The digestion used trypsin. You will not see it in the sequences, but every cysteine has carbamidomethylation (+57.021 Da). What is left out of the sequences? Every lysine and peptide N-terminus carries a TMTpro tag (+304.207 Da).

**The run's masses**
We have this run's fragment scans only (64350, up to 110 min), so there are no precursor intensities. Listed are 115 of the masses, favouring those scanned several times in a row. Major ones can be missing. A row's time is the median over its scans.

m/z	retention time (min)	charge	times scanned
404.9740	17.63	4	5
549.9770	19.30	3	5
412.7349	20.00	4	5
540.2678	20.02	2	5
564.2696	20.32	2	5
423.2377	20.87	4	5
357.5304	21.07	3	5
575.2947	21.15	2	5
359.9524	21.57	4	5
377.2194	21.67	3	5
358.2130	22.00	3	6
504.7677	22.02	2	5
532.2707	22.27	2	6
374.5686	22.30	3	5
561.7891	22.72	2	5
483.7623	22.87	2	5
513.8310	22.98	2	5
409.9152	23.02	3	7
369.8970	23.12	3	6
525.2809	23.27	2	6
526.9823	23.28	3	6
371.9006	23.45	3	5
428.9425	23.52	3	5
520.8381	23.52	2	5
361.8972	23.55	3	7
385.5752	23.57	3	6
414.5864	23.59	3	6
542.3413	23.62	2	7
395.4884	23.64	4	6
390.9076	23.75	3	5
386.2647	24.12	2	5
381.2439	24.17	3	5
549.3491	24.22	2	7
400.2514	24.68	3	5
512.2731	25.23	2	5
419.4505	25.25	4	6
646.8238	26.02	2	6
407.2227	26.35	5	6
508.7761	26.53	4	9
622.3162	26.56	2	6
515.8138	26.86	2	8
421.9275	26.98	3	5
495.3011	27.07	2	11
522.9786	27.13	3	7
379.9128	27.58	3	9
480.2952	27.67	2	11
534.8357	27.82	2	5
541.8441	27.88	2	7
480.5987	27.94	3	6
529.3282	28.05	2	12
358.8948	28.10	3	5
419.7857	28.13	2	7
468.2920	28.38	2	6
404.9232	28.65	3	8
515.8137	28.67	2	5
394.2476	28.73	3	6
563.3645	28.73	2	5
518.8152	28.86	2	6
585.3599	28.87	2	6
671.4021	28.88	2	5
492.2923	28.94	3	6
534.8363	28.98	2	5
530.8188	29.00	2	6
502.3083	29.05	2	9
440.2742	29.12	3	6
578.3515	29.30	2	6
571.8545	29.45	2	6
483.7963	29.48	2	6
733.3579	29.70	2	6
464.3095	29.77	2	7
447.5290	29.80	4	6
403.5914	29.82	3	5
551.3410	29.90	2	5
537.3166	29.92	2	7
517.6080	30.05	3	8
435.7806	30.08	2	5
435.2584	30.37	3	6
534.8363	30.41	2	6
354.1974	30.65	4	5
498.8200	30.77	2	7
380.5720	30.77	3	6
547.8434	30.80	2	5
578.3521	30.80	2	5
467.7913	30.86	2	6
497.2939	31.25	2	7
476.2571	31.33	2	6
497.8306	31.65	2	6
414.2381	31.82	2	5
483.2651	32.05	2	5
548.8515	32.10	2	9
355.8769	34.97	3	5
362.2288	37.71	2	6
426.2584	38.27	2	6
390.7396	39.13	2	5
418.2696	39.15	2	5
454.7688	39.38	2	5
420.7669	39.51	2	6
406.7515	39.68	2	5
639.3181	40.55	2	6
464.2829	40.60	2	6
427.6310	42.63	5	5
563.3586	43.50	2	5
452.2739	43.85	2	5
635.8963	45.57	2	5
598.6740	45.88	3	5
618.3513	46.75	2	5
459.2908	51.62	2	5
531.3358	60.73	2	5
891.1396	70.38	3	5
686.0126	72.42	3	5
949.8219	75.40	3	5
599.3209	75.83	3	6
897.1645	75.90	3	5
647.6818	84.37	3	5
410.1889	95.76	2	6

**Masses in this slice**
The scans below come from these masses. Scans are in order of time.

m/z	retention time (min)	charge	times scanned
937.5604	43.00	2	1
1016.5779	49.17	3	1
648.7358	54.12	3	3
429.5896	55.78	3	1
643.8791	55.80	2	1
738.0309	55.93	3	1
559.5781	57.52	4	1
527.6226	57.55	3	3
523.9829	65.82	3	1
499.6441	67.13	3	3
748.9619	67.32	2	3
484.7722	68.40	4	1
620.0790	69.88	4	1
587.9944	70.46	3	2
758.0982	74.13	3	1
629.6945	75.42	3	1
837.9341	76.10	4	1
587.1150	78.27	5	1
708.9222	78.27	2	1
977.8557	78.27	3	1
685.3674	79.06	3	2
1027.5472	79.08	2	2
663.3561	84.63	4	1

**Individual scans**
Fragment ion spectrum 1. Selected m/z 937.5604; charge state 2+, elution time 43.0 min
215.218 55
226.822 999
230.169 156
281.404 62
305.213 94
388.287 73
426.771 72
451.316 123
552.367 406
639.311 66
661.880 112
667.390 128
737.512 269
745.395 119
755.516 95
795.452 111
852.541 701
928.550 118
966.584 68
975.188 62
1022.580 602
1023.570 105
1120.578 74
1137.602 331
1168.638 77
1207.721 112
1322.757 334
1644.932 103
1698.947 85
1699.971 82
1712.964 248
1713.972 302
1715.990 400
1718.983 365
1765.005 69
Proposed peptide: KN[Deamidated]NLQDTK
Certainty: very high
Interpreted peaks:
whole tag 305.21
y1 451.32
y2 552.37
b6++ 661.88
y3 667.39
b1 737.51
y4 795.45
b2 852.54
parent-H2O++ 928.55
b3 966.58
y6 1022.58
y7-NH3 1120.58
y7 1137.60
b5 1207.72
b6 1322.76

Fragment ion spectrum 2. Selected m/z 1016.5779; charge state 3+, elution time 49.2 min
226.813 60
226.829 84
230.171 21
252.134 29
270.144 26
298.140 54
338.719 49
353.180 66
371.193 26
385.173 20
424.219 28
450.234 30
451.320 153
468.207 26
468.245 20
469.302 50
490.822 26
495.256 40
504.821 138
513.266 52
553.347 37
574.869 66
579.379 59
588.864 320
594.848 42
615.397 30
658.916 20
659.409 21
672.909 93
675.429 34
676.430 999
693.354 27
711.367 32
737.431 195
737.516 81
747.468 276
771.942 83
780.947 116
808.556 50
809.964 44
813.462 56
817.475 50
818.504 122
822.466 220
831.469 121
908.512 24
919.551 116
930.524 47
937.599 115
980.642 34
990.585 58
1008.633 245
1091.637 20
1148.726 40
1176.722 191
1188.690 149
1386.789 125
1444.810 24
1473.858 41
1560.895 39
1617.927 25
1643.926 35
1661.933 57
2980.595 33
Proposed peptide: KAEAPAPAESTPTPTATAAPQK
Certainty: very high
Interpreted peaks:
internal PTA-H2O 252.13
internal PTA 270.14
internal EAP 298.14
y3++ 338.72
internal TPTA 371.19
internal PAES 385.17
y1 451.32
internal PTPTA 468.25
b3++ 469.30
b4++ 504.82
internal PTATAA 513.27
b5++ 553.35
y2 579.38
b6++ 588.86
y9++ 594.85
y3-NH3 659.41
b8++ 672.91
y3 676.43
b9++ 737.43
b1 737.52
y4 747.47
b10-H2O++ 771.94
b10++ 780.95
b2 808.56
y5 818.50
b11-H2O++ 822.47
b11++ 831.47
y6 919.55
b13++ 930.52
b3 937.60
a4 980.64
y7 990.59
b4 1008.63
y8 1091.64
a6 1148.73
b6 1176.72
y9 1188.69
y11 1386.79
b9 1473.86
b10 1560.90
b11-H2O 1643.93
b11 1661.93

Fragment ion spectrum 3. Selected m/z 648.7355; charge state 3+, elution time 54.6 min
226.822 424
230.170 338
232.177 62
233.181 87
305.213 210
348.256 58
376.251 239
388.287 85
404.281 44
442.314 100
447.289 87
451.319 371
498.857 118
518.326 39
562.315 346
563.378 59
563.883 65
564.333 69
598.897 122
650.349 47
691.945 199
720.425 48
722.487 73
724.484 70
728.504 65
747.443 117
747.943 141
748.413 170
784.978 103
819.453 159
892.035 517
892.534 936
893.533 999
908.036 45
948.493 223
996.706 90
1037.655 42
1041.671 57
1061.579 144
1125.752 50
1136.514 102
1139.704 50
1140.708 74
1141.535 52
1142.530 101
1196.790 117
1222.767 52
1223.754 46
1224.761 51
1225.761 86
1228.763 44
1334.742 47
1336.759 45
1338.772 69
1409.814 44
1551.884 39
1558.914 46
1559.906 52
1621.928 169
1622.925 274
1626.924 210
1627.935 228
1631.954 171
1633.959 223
Proposed peptide: AADSVAEIKK
Certainty: very high
Interpreted peaks:
whole tag 305.21
a1 348.26
b1 376.25
y2++ 442.31
b2 447.29
y1 451.32
y3++ 498.86
b3 562.32
y4++ 563.38
y4++ isotope 563.88
y5++ 598.90
y7++ 691.95
a5 720.43
b9++ 747.44
b9++ isotope 747.94
b5 748.41
y9++ 784.98
b6 819.45
b7 948.49
y3 996.71
b8 1061.58
y4 1125.75
y5 1196.79

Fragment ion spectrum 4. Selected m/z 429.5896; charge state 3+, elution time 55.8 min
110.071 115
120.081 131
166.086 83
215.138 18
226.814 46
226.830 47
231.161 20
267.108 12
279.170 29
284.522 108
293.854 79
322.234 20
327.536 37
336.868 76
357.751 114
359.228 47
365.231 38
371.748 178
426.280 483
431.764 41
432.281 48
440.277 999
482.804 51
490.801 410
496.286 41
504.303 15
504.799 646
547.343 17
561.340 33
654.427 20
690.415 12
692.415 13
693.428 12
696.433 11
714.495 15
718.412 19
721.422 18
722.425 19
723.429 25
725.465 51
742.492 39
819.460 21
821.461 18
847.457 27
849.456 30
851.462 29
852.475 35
Proposed peptide: RPLAHEIF
Certainty: very high
Interpreted peaks:
imm. H 110.07
imm. F 120.08
y1 166.09
b1++ 231.16
internal HE 267.11
y2 279.17
b4++ 371.75
b5-NH3++ 431.76
b5++ 440.28
b6-NH3++ 496.29
b6++ 504.80
b7++ 561.34
b3-NH3 654.43
a4 714.50
b4-NH3 725.47
b4 742.49

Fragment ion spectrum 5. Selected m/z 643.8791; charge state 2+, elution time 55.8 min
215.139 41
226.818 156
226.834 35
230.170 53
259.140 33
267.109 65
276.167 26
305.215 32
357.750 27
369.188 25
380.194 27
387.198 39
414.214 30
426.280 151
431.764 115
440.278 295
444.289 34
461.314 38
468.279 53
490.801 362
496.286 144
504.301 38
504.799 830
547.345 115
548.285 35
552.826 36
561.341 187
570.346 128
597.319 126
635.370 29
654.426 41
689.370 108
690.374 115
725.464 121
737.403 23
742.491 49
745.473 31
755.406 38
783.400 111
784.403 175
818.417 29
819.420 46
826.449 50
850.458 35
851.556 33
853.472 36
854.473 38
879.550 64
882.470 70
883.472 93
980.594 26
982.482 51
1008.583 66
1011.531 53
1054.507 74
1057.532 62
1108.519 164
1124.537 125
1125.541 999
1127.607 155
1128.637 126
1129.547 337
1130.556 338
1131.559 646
The same neutral mass as scan 4, at another charge and at about the same time. Recurring here: scan 4's b4, b5++, b6++ and b7++.
Proposed peptide: RPLAHEIF
Certainty: high
Interpreted peaks:
whole tag 305.22
internal HEI 380.19
b5-NH3++ 431.76
b5++ 440.28
b1 461.31
b6-NH3++ 496.29
b6++ 504.80
internal PLAHE 548.29
b7-NH3++ 552.83
b7++ 561.34
parent-NH3++ 635.37
b3-NH3 654.43
b4-NH3 725.46
b4 742.49
y7 826.45
a5 851.56
b5 879.55
a6 980.59
b6 1008.58
Likely interfering peptide: YEWVQTR [z=2] - y2 276.17, b2 597.32, y5 689.37, b3 783.40, y6 818.42, b4 882.47

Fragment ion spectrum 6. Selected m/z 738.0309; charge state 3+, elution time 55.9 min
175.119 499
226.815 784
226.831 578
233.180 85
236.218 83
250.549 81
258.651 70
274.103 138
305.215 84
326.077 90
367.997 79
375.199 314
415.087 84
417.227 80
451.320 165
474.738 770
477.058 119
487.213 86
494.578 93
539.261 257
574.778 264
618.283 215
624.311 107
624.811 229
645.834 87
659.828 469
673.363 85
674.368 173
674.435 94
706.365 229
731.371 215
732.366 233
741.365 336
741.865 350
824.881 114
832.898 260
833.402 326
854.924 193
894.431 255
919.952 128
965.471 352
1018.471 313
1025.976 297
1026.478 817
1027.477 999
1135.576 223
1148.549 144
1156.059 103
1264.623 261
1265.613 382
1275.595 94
Proposed peptide: QDREDEAVAYLNEAER
Certainty: very high
Interpreted peaks:
y1 175.12
whole tag 305.22
y3 375.20
b4++ 417.23
b5++ 474.74
y4-NH3 487.21
b6++ 539.26
b7++ 574.78
y5 618.28
b8++ 624.31
b9++ 659.83
y6 731.37
b10++ 741.37
b10++ isotope 741.87
y14++ 832.90
y14++ isotope 833.40
b12++ 854.92
y7 894.43
y8 965.47
y10 1135.58
b7 1148.55
y11 1264.62

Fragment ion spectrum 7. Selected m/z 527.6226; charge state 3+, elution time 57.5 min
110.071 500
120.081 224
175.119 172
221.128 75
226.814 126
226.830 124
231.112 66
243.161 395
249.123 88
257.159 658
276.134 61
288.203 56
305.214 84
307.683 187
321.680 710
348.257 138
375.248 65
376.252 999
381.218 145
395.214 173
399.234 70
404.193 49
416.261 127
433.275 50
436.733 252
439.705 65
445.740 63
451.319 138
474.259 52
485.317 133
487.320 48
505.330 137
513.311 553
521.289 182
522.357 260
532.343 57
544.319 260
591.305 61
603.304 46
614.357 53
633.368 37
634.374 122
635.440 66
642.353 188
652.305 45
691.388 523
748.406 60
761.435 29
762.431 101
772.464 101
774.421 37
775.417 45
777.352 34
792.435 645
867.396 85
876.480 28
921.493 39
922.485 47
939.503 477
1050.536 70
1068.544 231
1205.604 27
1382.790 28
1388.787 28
Proposed peptide: AHEFTFQQLR
Certainty: very high
Interpreted peaks:
imm. H 110.07
imm. F 120.08
y1 175.12
internal FT-CO 221.13
internal FT-H2O 231.11
internal FT 249.12
b2++ 257.16
internal FQ 276.13
y2 288.20
whole tag 305.21
b3++ 321.68
a1 348.26
b1 376.25
b4++ 395.21
y3-NH3 399.23
internal FQQ 404.19
y3 416.26
b5-H2O++ 436.73
b5++ 445.74
a2 485.32
b2 513.31
y4 544.32
y9++ 603.30
a3 614.36
b3 642.35
y5 691.39
y6-H2O 774.42
y6 792.44
y7-H2O 921.49
y7-NH3 922.49
y7 939.50
y8-H2O 1050.54
y8 1068.54
y9 1205.60

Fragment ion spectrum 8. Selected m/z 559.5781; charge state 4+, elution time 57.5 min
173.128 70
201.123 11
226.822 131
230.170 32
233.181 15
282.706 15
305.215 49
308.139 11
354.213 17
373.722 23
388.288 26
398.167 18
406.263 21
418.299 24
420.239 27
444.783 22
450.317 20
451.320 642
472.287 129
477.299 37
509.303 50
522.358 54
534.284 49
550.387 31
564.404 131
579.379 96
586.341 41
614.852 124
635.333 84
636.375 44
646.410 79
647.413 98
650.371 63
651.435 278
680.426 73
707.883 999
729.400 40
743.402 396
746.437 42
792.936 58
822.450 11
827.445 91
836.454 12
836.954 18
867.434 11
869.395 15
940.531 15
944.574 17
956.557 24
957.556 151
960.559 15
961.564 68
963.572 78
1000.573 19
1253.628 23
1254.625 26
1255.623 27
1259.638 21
Proposed peptide: TAAAIREPGGADAVSLK
Certainty: very high
Interpreted peaks:
internal SL-CO 173.13
internal SL 201.12
y2++ 282.71
whole tag 305.22
internal PGGAD 398.17
b1 406.26
b6++ 444.78
y1 451.32
b2 477.30
b7++ 509.30
y2 564.40
b9++ 586.34
b10++ 614.85
b11++ 650.37
y3 651.44
b12++ 707.88
b13++ 743.40
b14++ 792.94
b15-H2O++ 827.45
b15++ 836.45
b15++ isotope 836.95
b7-NH3 1000.57

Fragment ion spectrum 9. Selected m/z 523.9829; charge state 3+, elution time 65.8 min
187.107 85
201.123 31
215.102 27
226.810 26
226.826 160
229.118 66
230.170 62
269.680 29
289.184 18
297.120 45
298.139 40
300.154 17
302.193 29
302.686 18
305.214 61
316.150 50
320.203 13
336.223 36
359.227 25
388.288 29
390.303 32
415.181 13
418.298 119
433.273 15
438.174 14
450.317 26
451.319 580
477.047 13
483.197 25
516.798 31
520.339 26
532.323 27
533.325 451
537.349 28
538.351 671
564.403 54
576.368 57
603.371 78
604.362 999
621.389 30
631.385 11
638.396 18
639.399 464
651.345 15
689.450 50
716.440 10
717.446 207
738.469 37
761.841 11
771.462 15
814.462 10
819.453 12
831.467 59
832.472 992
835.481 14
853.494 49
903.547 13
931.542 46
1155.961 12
Proposed peptide: IDAIDVTSK
Certainty: very high
Interpreted peaks:
internal DV-CO 187.11
internal VT 201.12
internal DV 215.10
internal ID 229.12
y2++ 269.68
internal DVT-H2O 298.14
internal DAI 300.15
whole tag 305.21
internal DVT 316.15
y3++ 320.20
a1 390.30
internal DAID 415.18
b1 418.30
y1 451.32
y2-H2O 520.34
b2 533.33
y2 538.35
a3 576.37
b3 604.36
y3-H2O 621.39
y3 639.40
a4 689.45
b4 717.45
y4 738.47
b5-H2O 814.46
b5 832.47
y5-H2O 835.48
y5 853.49
a6 903.55
b6 931.54

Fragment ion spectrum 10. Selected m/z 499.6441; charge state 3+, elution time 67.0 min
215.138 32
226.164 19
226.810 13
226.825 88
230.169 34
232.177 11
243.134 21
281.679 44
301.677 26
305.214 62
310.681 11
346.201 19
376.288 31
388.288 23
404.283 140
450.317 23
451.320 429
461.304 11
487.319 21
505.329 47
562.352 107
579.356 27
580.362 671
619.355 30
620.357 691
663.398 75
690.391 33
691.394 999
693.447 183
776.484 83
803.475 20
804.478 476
Proposed peptide: VTDALIEK
Certainty: very high
Interpreted peaks:
internal IE-CO 215.14
y1++ 226.16
internal IE 243.13
y2-H2O++ 281.68
whole tag 305.21
a1 376.29
b1 404.28
y1 451.32
b2-H2O 487.32
b2 505.33
y2-H2O 562.35
y2 580.36
b3 620.36
a4 663.40
b4 691.39
y3 693.45
a5 776.48
b5 804.48

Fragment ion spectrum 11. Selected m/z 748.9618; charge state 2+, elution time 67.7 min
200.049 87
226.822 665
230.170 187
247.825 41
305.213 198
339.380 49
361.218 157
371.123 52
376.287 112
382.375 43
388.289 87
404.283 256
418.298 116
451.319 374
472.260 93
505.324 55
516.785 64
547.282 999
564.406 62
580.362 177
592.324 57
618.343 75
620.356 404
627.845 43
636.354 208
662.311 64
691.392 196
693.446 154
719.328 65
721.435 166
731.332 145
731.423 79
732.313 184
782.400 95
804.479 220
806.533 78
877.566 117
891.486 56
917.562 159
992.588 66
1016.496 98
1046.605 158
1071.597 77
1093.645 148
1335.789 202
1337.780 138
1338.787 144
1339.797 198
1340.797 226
Same neutral mass as scan 10, in a different charge state. Recurring here: that scan's b1, b2, b3, b4, b5, y1, y2 and y3.
Proposed peptide: VTDALIEK
Certainty: very high
Interpreted peaks:
whole tag 305.21
a1 376.29
b1 404.28
y1 451.32
b2 505.32
y2 580.36
b3 620.36
b4 691.39
y3 693.45
b5 804.48
y4 806.53
y5 877.57
b6 917.56
y6 992.59
b7 1046.61
y7 1093.65

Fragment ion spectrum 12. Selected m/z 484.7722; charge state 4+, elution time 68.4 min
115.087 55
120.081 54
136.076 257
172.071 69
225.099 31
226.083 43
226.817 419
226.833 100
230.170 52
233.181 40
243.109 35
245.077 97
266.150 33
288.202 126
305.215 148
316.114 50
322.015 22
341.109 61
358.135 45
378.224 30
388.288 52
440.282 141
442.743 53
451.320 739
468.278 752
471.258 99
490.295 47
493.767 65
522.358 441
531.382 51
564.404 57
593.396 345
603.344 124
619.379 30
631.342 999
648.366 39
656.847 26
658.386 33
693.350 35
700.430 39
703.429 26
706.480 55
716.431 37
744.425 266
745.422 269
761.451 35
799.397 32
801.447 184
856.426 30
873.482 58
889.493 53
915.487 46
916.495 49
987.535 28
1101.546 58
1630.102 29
Proposed peptide: YYLGNADEIAAK
Certainty: very high
Interpreted peaks:
imm. Y 136.08
internal GN 172.07
internal GNA 243.11
internal DE 245.08
whole tag 305.22
internal ADE 316.11
internal GNAD 358.14
a1 440.28
y1 451.32
b1 468.28
y2 522.36
y3 593.40
a2 603.34
b2 631.34
y4 706.48
a3 716.43
b3 744.43
b4 801.45
b5 915.49
b5 isotope 916.50
b7 1101.55

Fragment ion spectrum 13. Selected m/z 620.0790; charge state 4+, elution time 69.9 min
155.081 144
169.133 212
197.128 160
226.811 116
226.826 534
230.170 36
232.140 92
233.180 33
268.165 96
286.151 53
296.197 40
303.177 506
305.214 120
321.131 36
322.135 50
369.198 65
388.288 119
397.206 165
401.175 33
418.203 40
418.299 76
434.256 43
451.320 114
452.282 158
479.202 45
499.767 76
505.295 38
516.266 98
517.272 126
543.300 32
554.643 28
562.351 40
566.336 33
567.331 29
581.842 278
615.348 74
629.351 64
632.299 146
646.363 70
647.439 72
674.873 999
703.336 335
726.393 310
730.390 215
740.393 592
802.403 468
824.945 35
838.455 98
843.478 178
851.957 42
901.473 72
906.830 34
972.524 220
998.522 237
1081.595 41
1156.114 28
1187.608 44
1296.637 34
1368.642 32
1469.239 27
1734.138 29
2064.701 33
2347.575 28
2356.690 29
Proposed peptide: FYDKEGMPVVADVDQR
Certainty: very high
Interpreted peaks:
internal PV-CO 169.13
internal PV 197.13
y2-NH3 286.15
internal PVV 296.20
y2 303.18
whole tag 305.21
y3-NH3 401.18
y3 418.20
b1 452.28
y9++ 499.77
y4 517.27
internal KE 562.35
b4++ 581.84
b2 615.35
y5 632.30
b5++ 646.36
b6++ 674.87
y6 703.34
b7++ 740.39
y7 802.40
b9++ 838.46
y8 901.47
y9 998.52

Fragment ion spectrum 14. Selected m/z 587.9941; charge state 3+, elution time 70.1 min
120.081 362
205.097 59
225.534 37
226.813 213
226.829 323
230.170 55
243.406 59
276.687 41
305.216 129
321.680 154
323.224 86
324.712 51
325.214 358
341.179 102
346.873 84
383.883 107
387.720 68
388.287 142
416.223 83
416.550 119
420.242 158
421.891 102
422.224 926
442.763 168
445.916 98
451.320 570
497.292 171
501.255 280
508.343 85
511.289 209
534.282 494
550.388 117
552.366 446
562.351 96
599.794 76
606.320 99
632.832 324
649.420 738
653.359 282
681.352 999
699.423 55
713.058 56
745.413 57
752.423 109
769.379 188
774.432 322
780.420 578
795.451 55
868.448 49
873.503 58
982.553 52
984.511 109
Proposed peptide: DNFVFGEPTK
Certainty: very high
Interpreted peaks:
imm. F 120.08
internal FG 205.10
y2++ 276.69
whole tag 305.22
y3++ 325.21
b1 420.24
y1 451.32
b2 534.28
y2 552.37
y3 649.42
a3 653.36
b3 681.35
a4 752.42
b4 780.42
y6 982.55
b6 984.51

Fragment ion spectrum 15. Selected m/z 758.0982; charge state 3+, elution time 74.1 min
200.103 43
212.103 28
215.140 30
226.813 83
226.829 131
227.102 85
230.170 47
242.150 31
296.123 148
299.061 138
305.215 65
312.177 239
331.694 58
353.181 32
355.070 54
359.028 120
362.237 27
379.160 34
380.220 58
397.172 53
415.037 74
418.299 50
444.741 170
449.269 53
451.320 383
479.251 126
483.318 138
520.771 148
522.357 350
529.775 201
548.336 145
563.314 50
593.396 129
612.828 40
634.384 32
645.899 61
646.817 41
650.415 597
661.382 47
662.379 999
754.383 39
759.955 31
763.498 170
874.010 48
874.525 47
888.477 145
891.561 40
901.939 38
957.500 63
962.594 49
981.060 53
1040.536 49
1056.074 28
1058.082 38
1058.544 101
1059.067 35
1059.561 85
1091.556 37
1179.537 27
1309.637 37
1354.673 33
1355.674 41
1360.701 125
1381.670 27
Proposed peptide: LKDLPDIDLDVDHR
Certainty: high
Interpreted peaks:
whole tag 305.22
y2 312.18
b1 418.30
b3++ 483.32
b6++ 645.90
y6 754.38
b8++ 759.96
b10++ 874.01
b12++ 981.06

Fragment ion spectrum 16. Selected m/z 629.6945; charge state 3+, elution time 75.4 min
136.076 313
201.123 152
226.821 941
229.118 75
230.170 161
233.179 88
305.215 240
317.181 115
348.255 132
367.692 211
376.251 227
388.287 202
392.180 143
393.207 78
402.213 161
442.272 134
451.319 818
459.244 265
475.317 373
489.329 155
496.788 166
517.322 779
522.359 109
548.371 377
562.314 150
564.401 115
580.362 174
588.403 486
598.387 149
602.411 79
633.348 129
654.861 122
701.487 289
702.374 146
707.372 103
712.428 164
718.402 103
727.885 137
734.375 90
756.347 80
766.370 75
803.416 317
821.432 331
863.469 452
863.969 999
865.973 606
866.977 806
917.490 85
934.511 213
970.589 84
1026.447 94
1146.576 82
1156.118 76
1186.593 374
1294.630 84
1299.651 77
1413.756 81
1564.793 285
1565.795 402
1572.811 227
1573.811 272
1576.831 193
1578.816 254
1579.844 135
Proposed peptide: unassigned

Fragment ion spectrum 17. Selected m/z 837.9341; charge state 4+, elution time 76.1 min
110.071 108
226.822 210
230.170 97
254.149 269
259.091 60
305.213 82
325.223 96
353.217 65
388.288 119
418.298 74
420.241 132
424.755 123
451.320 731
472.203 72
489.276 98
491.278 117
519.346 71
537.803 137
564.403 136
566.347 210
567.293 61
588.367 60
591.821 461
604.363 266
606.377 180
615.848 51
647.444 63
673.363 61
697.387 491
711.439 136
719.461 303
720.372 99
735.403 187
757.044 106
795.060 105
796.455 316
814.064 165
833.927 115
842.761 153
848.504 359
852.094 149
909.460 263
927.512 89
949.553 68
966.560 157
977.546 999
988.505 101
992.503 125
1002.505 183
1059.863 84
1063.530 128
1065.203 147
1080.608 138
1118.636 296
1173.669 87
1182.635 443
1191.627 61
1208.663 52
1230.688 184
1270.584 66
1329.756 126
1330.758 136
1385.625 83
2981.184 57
Proposed peptide: DALMQEYDDKWHQNGLVMDK
Certainty: very high
Interpreted peaks:
imm. H 110.07
whole tag 305.21
b1 420.24
y1 451.32
b2 491.28
y2 566.35
b3 604.36
y9++ 673.36
y3 697.39
b4 735.40
b13+++ 757.04
b14+++ 795.06
y4 796.46
b15+++ 814.06
b10++ 909.46
y6 966.56
b6 992.50
b11++ 1002.51
y7 1080.61
y8-NH3 1191.63
y8 1208.66
b8 1270.58
b9 1385.63
Likely interfering peptide: LTSIEEPVGVPSATDM[Oxidation]IK [z=3] - b2 519.35, y2 564.40, b3 606.38, y3 711.44, b4 719.46, b5 848.50, y5 927.51, b6 977.55, b8 1173.67, y8 1182.64, b9 1230.69, b10 1329.76

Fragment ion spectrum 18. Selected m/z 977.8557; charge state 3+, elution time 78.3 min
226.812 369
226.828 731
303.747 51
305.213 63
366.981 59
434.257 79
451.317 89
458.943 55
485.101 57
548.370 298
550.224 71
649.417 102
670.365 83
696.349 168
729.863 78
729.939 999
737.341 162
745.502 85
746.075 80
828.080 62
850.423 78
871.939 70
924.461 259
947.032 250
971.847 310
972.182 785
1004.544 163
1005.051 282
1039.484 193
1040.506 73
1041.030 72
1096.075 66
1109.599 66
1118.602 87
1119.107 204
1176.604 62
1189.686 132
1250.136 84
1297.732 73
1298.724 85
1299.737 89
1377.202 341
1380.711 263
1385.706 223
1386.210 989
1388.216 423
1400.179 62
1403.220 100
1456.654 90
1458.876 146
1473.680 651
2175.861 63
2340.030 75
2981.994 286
Proposed peptide: FEDLDDRYDLRPSAWVTPK
Certainty: high
Interpreted peaks:
whole tag 305.21
y1 451.32
y2 548.37
internal DDRY 550.22
y3 649.42
b3 696.35
y10++ 729.94
b9++ 737.34
y16+++ 746.08
b11++ 871.94
b5 924.46
y13++ 947.03
parent-H2O+++ 971.85
parent-NH3+++ 972.18
y14++ 1004.54
y14++ isotope 1005.05
b6 1039.48
y16-H2O++ 1109.60
y16++ 1118.60
y16++ isotope 1119.11
y8 1189.69
b9-NH3 1456.65
y10 1458.88
b9 1473.68

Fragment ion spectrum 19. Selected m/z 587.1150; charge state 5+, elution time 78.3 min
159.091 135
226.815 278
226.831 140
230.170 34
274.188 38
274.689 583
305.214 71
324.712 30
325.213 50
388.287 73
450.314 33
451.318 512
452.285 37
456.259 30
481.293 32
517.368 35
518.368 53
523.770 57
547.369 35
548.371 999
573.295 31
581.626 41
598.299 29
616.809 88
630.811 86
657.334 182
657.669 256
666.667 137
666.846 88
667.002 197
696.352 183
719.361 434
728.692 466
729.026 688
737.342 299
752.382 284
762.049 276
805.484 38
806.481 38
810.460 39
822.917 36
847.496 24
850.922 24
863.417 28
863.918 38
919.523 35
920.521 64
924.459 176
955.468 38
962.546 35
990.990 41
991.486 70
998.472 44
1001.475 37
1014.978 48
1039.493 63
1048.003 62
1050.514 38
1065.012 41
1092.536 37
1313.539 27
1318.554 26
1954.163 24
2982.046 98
The same neutral mass as scan 18, at another charge and at about the same time. The peaks in common include that scan's b3, b5, b6, b9++, y1 and y2.
Proposed peptide: FEDLDDRYDLRPSAWVTPK
Certainty: very high
Interpreted peaks:
imm. W 159.09
y2++ 274.69
whole tag 305.21
y3++ 325.21
y1 451.32
b1 452.29
y2 548.37
b11+++ 581.63
b7++ 598.30
b14+++ 666.67
b14+++ isotope 667.00
b3 696.35
b15+++ 728.69
b15+++ isotope 729.03
b9++ 737.34
b11-NH3++ 863.42
b11-NH3++ isotope 863.92
b5 924.46
b13-NH3++ 955.47
b14-NH3++ 990.99
b14-NH3++ isotope 991.49
b6 1039.49
b15++ 1092.54

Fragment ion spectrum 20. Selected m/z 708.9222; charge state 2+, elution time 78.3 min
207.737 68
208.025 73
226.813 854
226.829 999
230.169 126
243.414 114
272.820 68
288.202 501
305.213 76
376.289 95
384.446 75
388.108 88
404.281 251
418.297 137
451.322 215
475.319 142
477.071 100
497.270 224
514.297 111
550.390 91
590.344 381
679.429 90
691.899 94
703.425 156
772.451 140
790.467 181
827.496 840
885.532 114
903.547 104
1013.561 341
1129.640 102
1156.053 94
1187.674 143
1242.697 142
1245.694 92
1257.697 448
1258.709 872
Proposed peptide: VADISLPELR
Certainty: very high
Interpreted peaks:
y2 288.20
whole tag 305.21
a1 376.29
b1 404.28
b2 475.32
y4-NH3 497.27
y4 514.30
b3 590.34
b4 703.43
b5-H2O 772.45
b5 790.47
y7 827.50
b6-H2O 885.53
b6 903.55
y9 1013.56
b8 1129.64

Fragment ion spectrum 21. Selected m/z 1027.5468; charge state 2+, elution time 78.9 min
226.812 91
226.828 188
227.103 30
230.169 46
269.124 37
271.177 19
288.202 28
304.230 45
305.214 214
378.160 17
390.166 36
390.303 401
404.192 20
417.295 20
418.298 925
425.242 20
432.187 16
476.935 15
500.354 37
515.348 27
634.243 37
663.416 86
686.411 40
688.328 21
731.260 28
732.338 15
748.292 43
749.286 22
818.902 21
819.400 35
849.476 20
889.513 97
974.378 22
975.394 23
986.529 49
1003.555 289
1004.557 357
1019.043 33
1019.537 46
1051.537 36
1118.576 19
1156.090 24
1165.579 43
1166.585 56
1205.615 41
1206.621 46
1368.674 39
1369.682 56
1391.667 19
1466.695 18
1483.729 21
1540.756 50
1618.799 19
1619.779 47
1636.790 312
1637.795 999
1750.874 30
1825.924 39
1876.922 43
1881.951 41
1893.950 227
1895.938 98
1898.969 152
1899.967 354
Proposed peptide: LPGNYSDNPEYLVLR
Certainty: very high
Interpreted peaks:
internal PE 227.10
internal PGN 269.12
y2-NH3 271.18
y2 288.20
whole tag 305.21
internal PEY 390.17
a1 390.30
b1 418.30
internal PGNY 432.19
y4 500.35
b2 515.35
internal PGNYSD 634.24
y5 663.42
b4 686.41
y14++ 818.90
y14++ isotope 819.40
b5 849.48
y7 889.51
y8-NH3 986.53
y8 1003.56
y8 isotope 1004.56
parent-NH3++ 1019.04
parent-NH3++ isotope 1019.54
b7 1051.54
y9 1118.58
b8 1165.58
b8 isotope 1166.59
y10 1205.62
y10 isotope 1206.62
y11 1368.67
y11 isotope 1369.68
b10 1391.67
y14-H2O 1618.80
y14-NH3 1619.78
y14 1636.79

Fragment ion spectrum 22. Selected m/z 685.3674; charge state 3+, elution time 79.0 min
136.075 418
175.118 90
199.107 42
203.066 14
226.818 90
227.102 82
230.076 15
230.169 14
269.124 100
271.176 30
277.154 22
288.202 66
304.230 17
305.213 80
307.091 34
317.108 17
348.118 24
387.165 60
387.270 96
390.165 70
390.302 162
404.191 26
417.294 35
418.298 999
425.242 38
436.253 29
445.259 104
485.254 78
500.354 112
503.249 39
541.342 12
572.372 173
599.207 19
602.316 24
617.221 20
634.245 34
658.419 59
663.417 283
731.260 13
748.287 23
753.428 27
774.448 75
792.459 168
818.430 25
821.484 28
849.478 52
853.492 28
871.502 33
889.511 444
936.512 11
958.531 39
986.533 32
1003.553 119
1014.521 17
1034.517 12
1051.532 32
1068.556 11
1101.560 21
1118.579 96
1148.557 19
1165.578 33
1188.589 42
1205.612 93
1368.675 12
Same neutral mass as scan 21, at another charge and at about the same time. Recurring here: scan 21's y2, y4, y5, y7, y8, y9, y10 and y11.
Proposed peptide: LPGNYSDNPEYLVLR
Certainty: very high
Interpreted peaks:
imm. Y 136.08
y1 175.12
internal PE-CO 199.11
internal SD 203.07
internal PE 227.10
internal DN 230.08
internal PGN 269.12
y2-NH3 271.18
internal YL 277.15
y2 288.20
whole tag 305.21
internal SDN 317.11
y3 387.27
internal PEY 390.17
a1 390.30
b1 418.30
y7-H2O++ 436.25
y7++ 445.26
y4 500.35
internal PEYL 503.25
b3 572.37
internal PEYLV 602.32
internal PGNYSD 634.25
y5 663.42
y6-H2O 774.45
y6 792.46
a5 821.48
b5 849.48
y7-H2O 871.50
y7 889.51
b6 936.51
y8-NH3 986.53
y8 1003.55
b7-NH3 1034.52
b7 1051.53
y9-NH3 1101.56
y9 1118.58
b8-NH3 1148.56
b8 1165.58
y10-NH3 1188.59
y10 1205.61
y11 1368.68

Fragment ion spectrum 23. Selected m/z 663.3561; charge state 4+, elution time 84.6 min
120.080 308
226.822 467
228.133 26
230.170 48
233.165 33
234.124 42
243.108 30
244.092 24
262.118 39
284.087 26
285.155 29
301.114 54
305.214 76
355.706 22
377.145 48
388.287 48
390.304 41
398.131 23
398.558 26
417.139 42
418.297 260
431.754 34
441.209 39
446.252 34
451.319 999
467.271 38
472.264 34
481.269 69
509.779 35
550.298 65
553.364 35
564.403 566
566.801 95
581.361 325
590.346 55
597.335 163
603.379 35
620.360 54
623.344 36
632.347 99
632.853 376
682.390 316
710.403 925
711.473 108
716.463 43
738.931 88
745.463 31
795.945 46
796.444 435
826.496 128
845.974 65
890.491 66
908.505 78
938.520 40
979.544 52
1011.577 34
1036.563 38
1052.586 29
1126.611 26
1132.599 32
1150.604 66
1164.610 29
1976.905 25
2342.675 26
Proposed peptide: LYEPTAGNINFDGQDFLK
Certainty: very high
Interpreted peaks:
imm. F 120.08
internal NI 228.13
internal NF-CO 234.12
internal AGN 243.11
internal QD 244.09
internal NF 262.12
internal GNI 285.16
internal DGQ 301.11
whole tag 305.21
internal NFD 377.15
a1 390.30
b1 418.30
internal PTAGN 441.21
y1 451.32
a2 553.36
y2 564.40
b2 581.36
b3 710.40
y3 711.47
y4 826.50
b5-H2O 890.49
b5 908.51
b6 979.54
y6 1011.58
b7 1036.56
y7 1126.61
b8-H2O 1132.60
b8 1150.60

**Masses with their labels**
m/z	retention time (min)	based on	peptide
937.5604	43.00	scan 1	KN[Deamidated]NLQDTK
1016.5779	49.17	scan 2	KAEAPAPAESTPTPTATAAPQK
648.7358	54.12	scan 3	AADSVAEIKK
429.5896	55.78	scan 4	RPLAHEIF
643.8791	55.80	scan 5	RPLAHEIF
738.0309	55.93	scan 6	QDREDEAVAYLNEAER
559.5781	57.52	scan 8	TAAAIREPGGADAVSLK
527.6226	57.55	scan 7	AHEFTFQQLR
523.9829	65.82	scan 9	IDAIDVTSK
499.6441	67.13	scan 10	VTDALIEK
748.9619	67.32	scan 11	VTDALIEK
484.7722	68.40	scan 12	YYLGNADEIAAK
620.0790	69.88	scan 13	FYDKEGMPVVADVDQR
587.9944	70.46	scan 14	DNFVFGEPTK
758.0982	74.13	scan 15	LKDLPDIDLDVDHR
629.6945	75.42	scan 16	unassigned
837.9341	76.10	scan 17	DALMQEYDDKWHQNGLVMDK
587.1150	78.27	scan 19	FEDLDDRYDLRPSAWVTPK
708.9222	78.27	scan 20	VADISLPELR
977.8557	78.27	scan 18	FEDLDDRYDLRPSAWVTPK
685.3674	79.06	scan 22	LPGNYSDNPEYLVLR
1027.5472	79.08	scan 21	LPGNYSDNPEYLVLR
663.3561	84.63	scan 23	LYEPTAGNINFDGQDFLK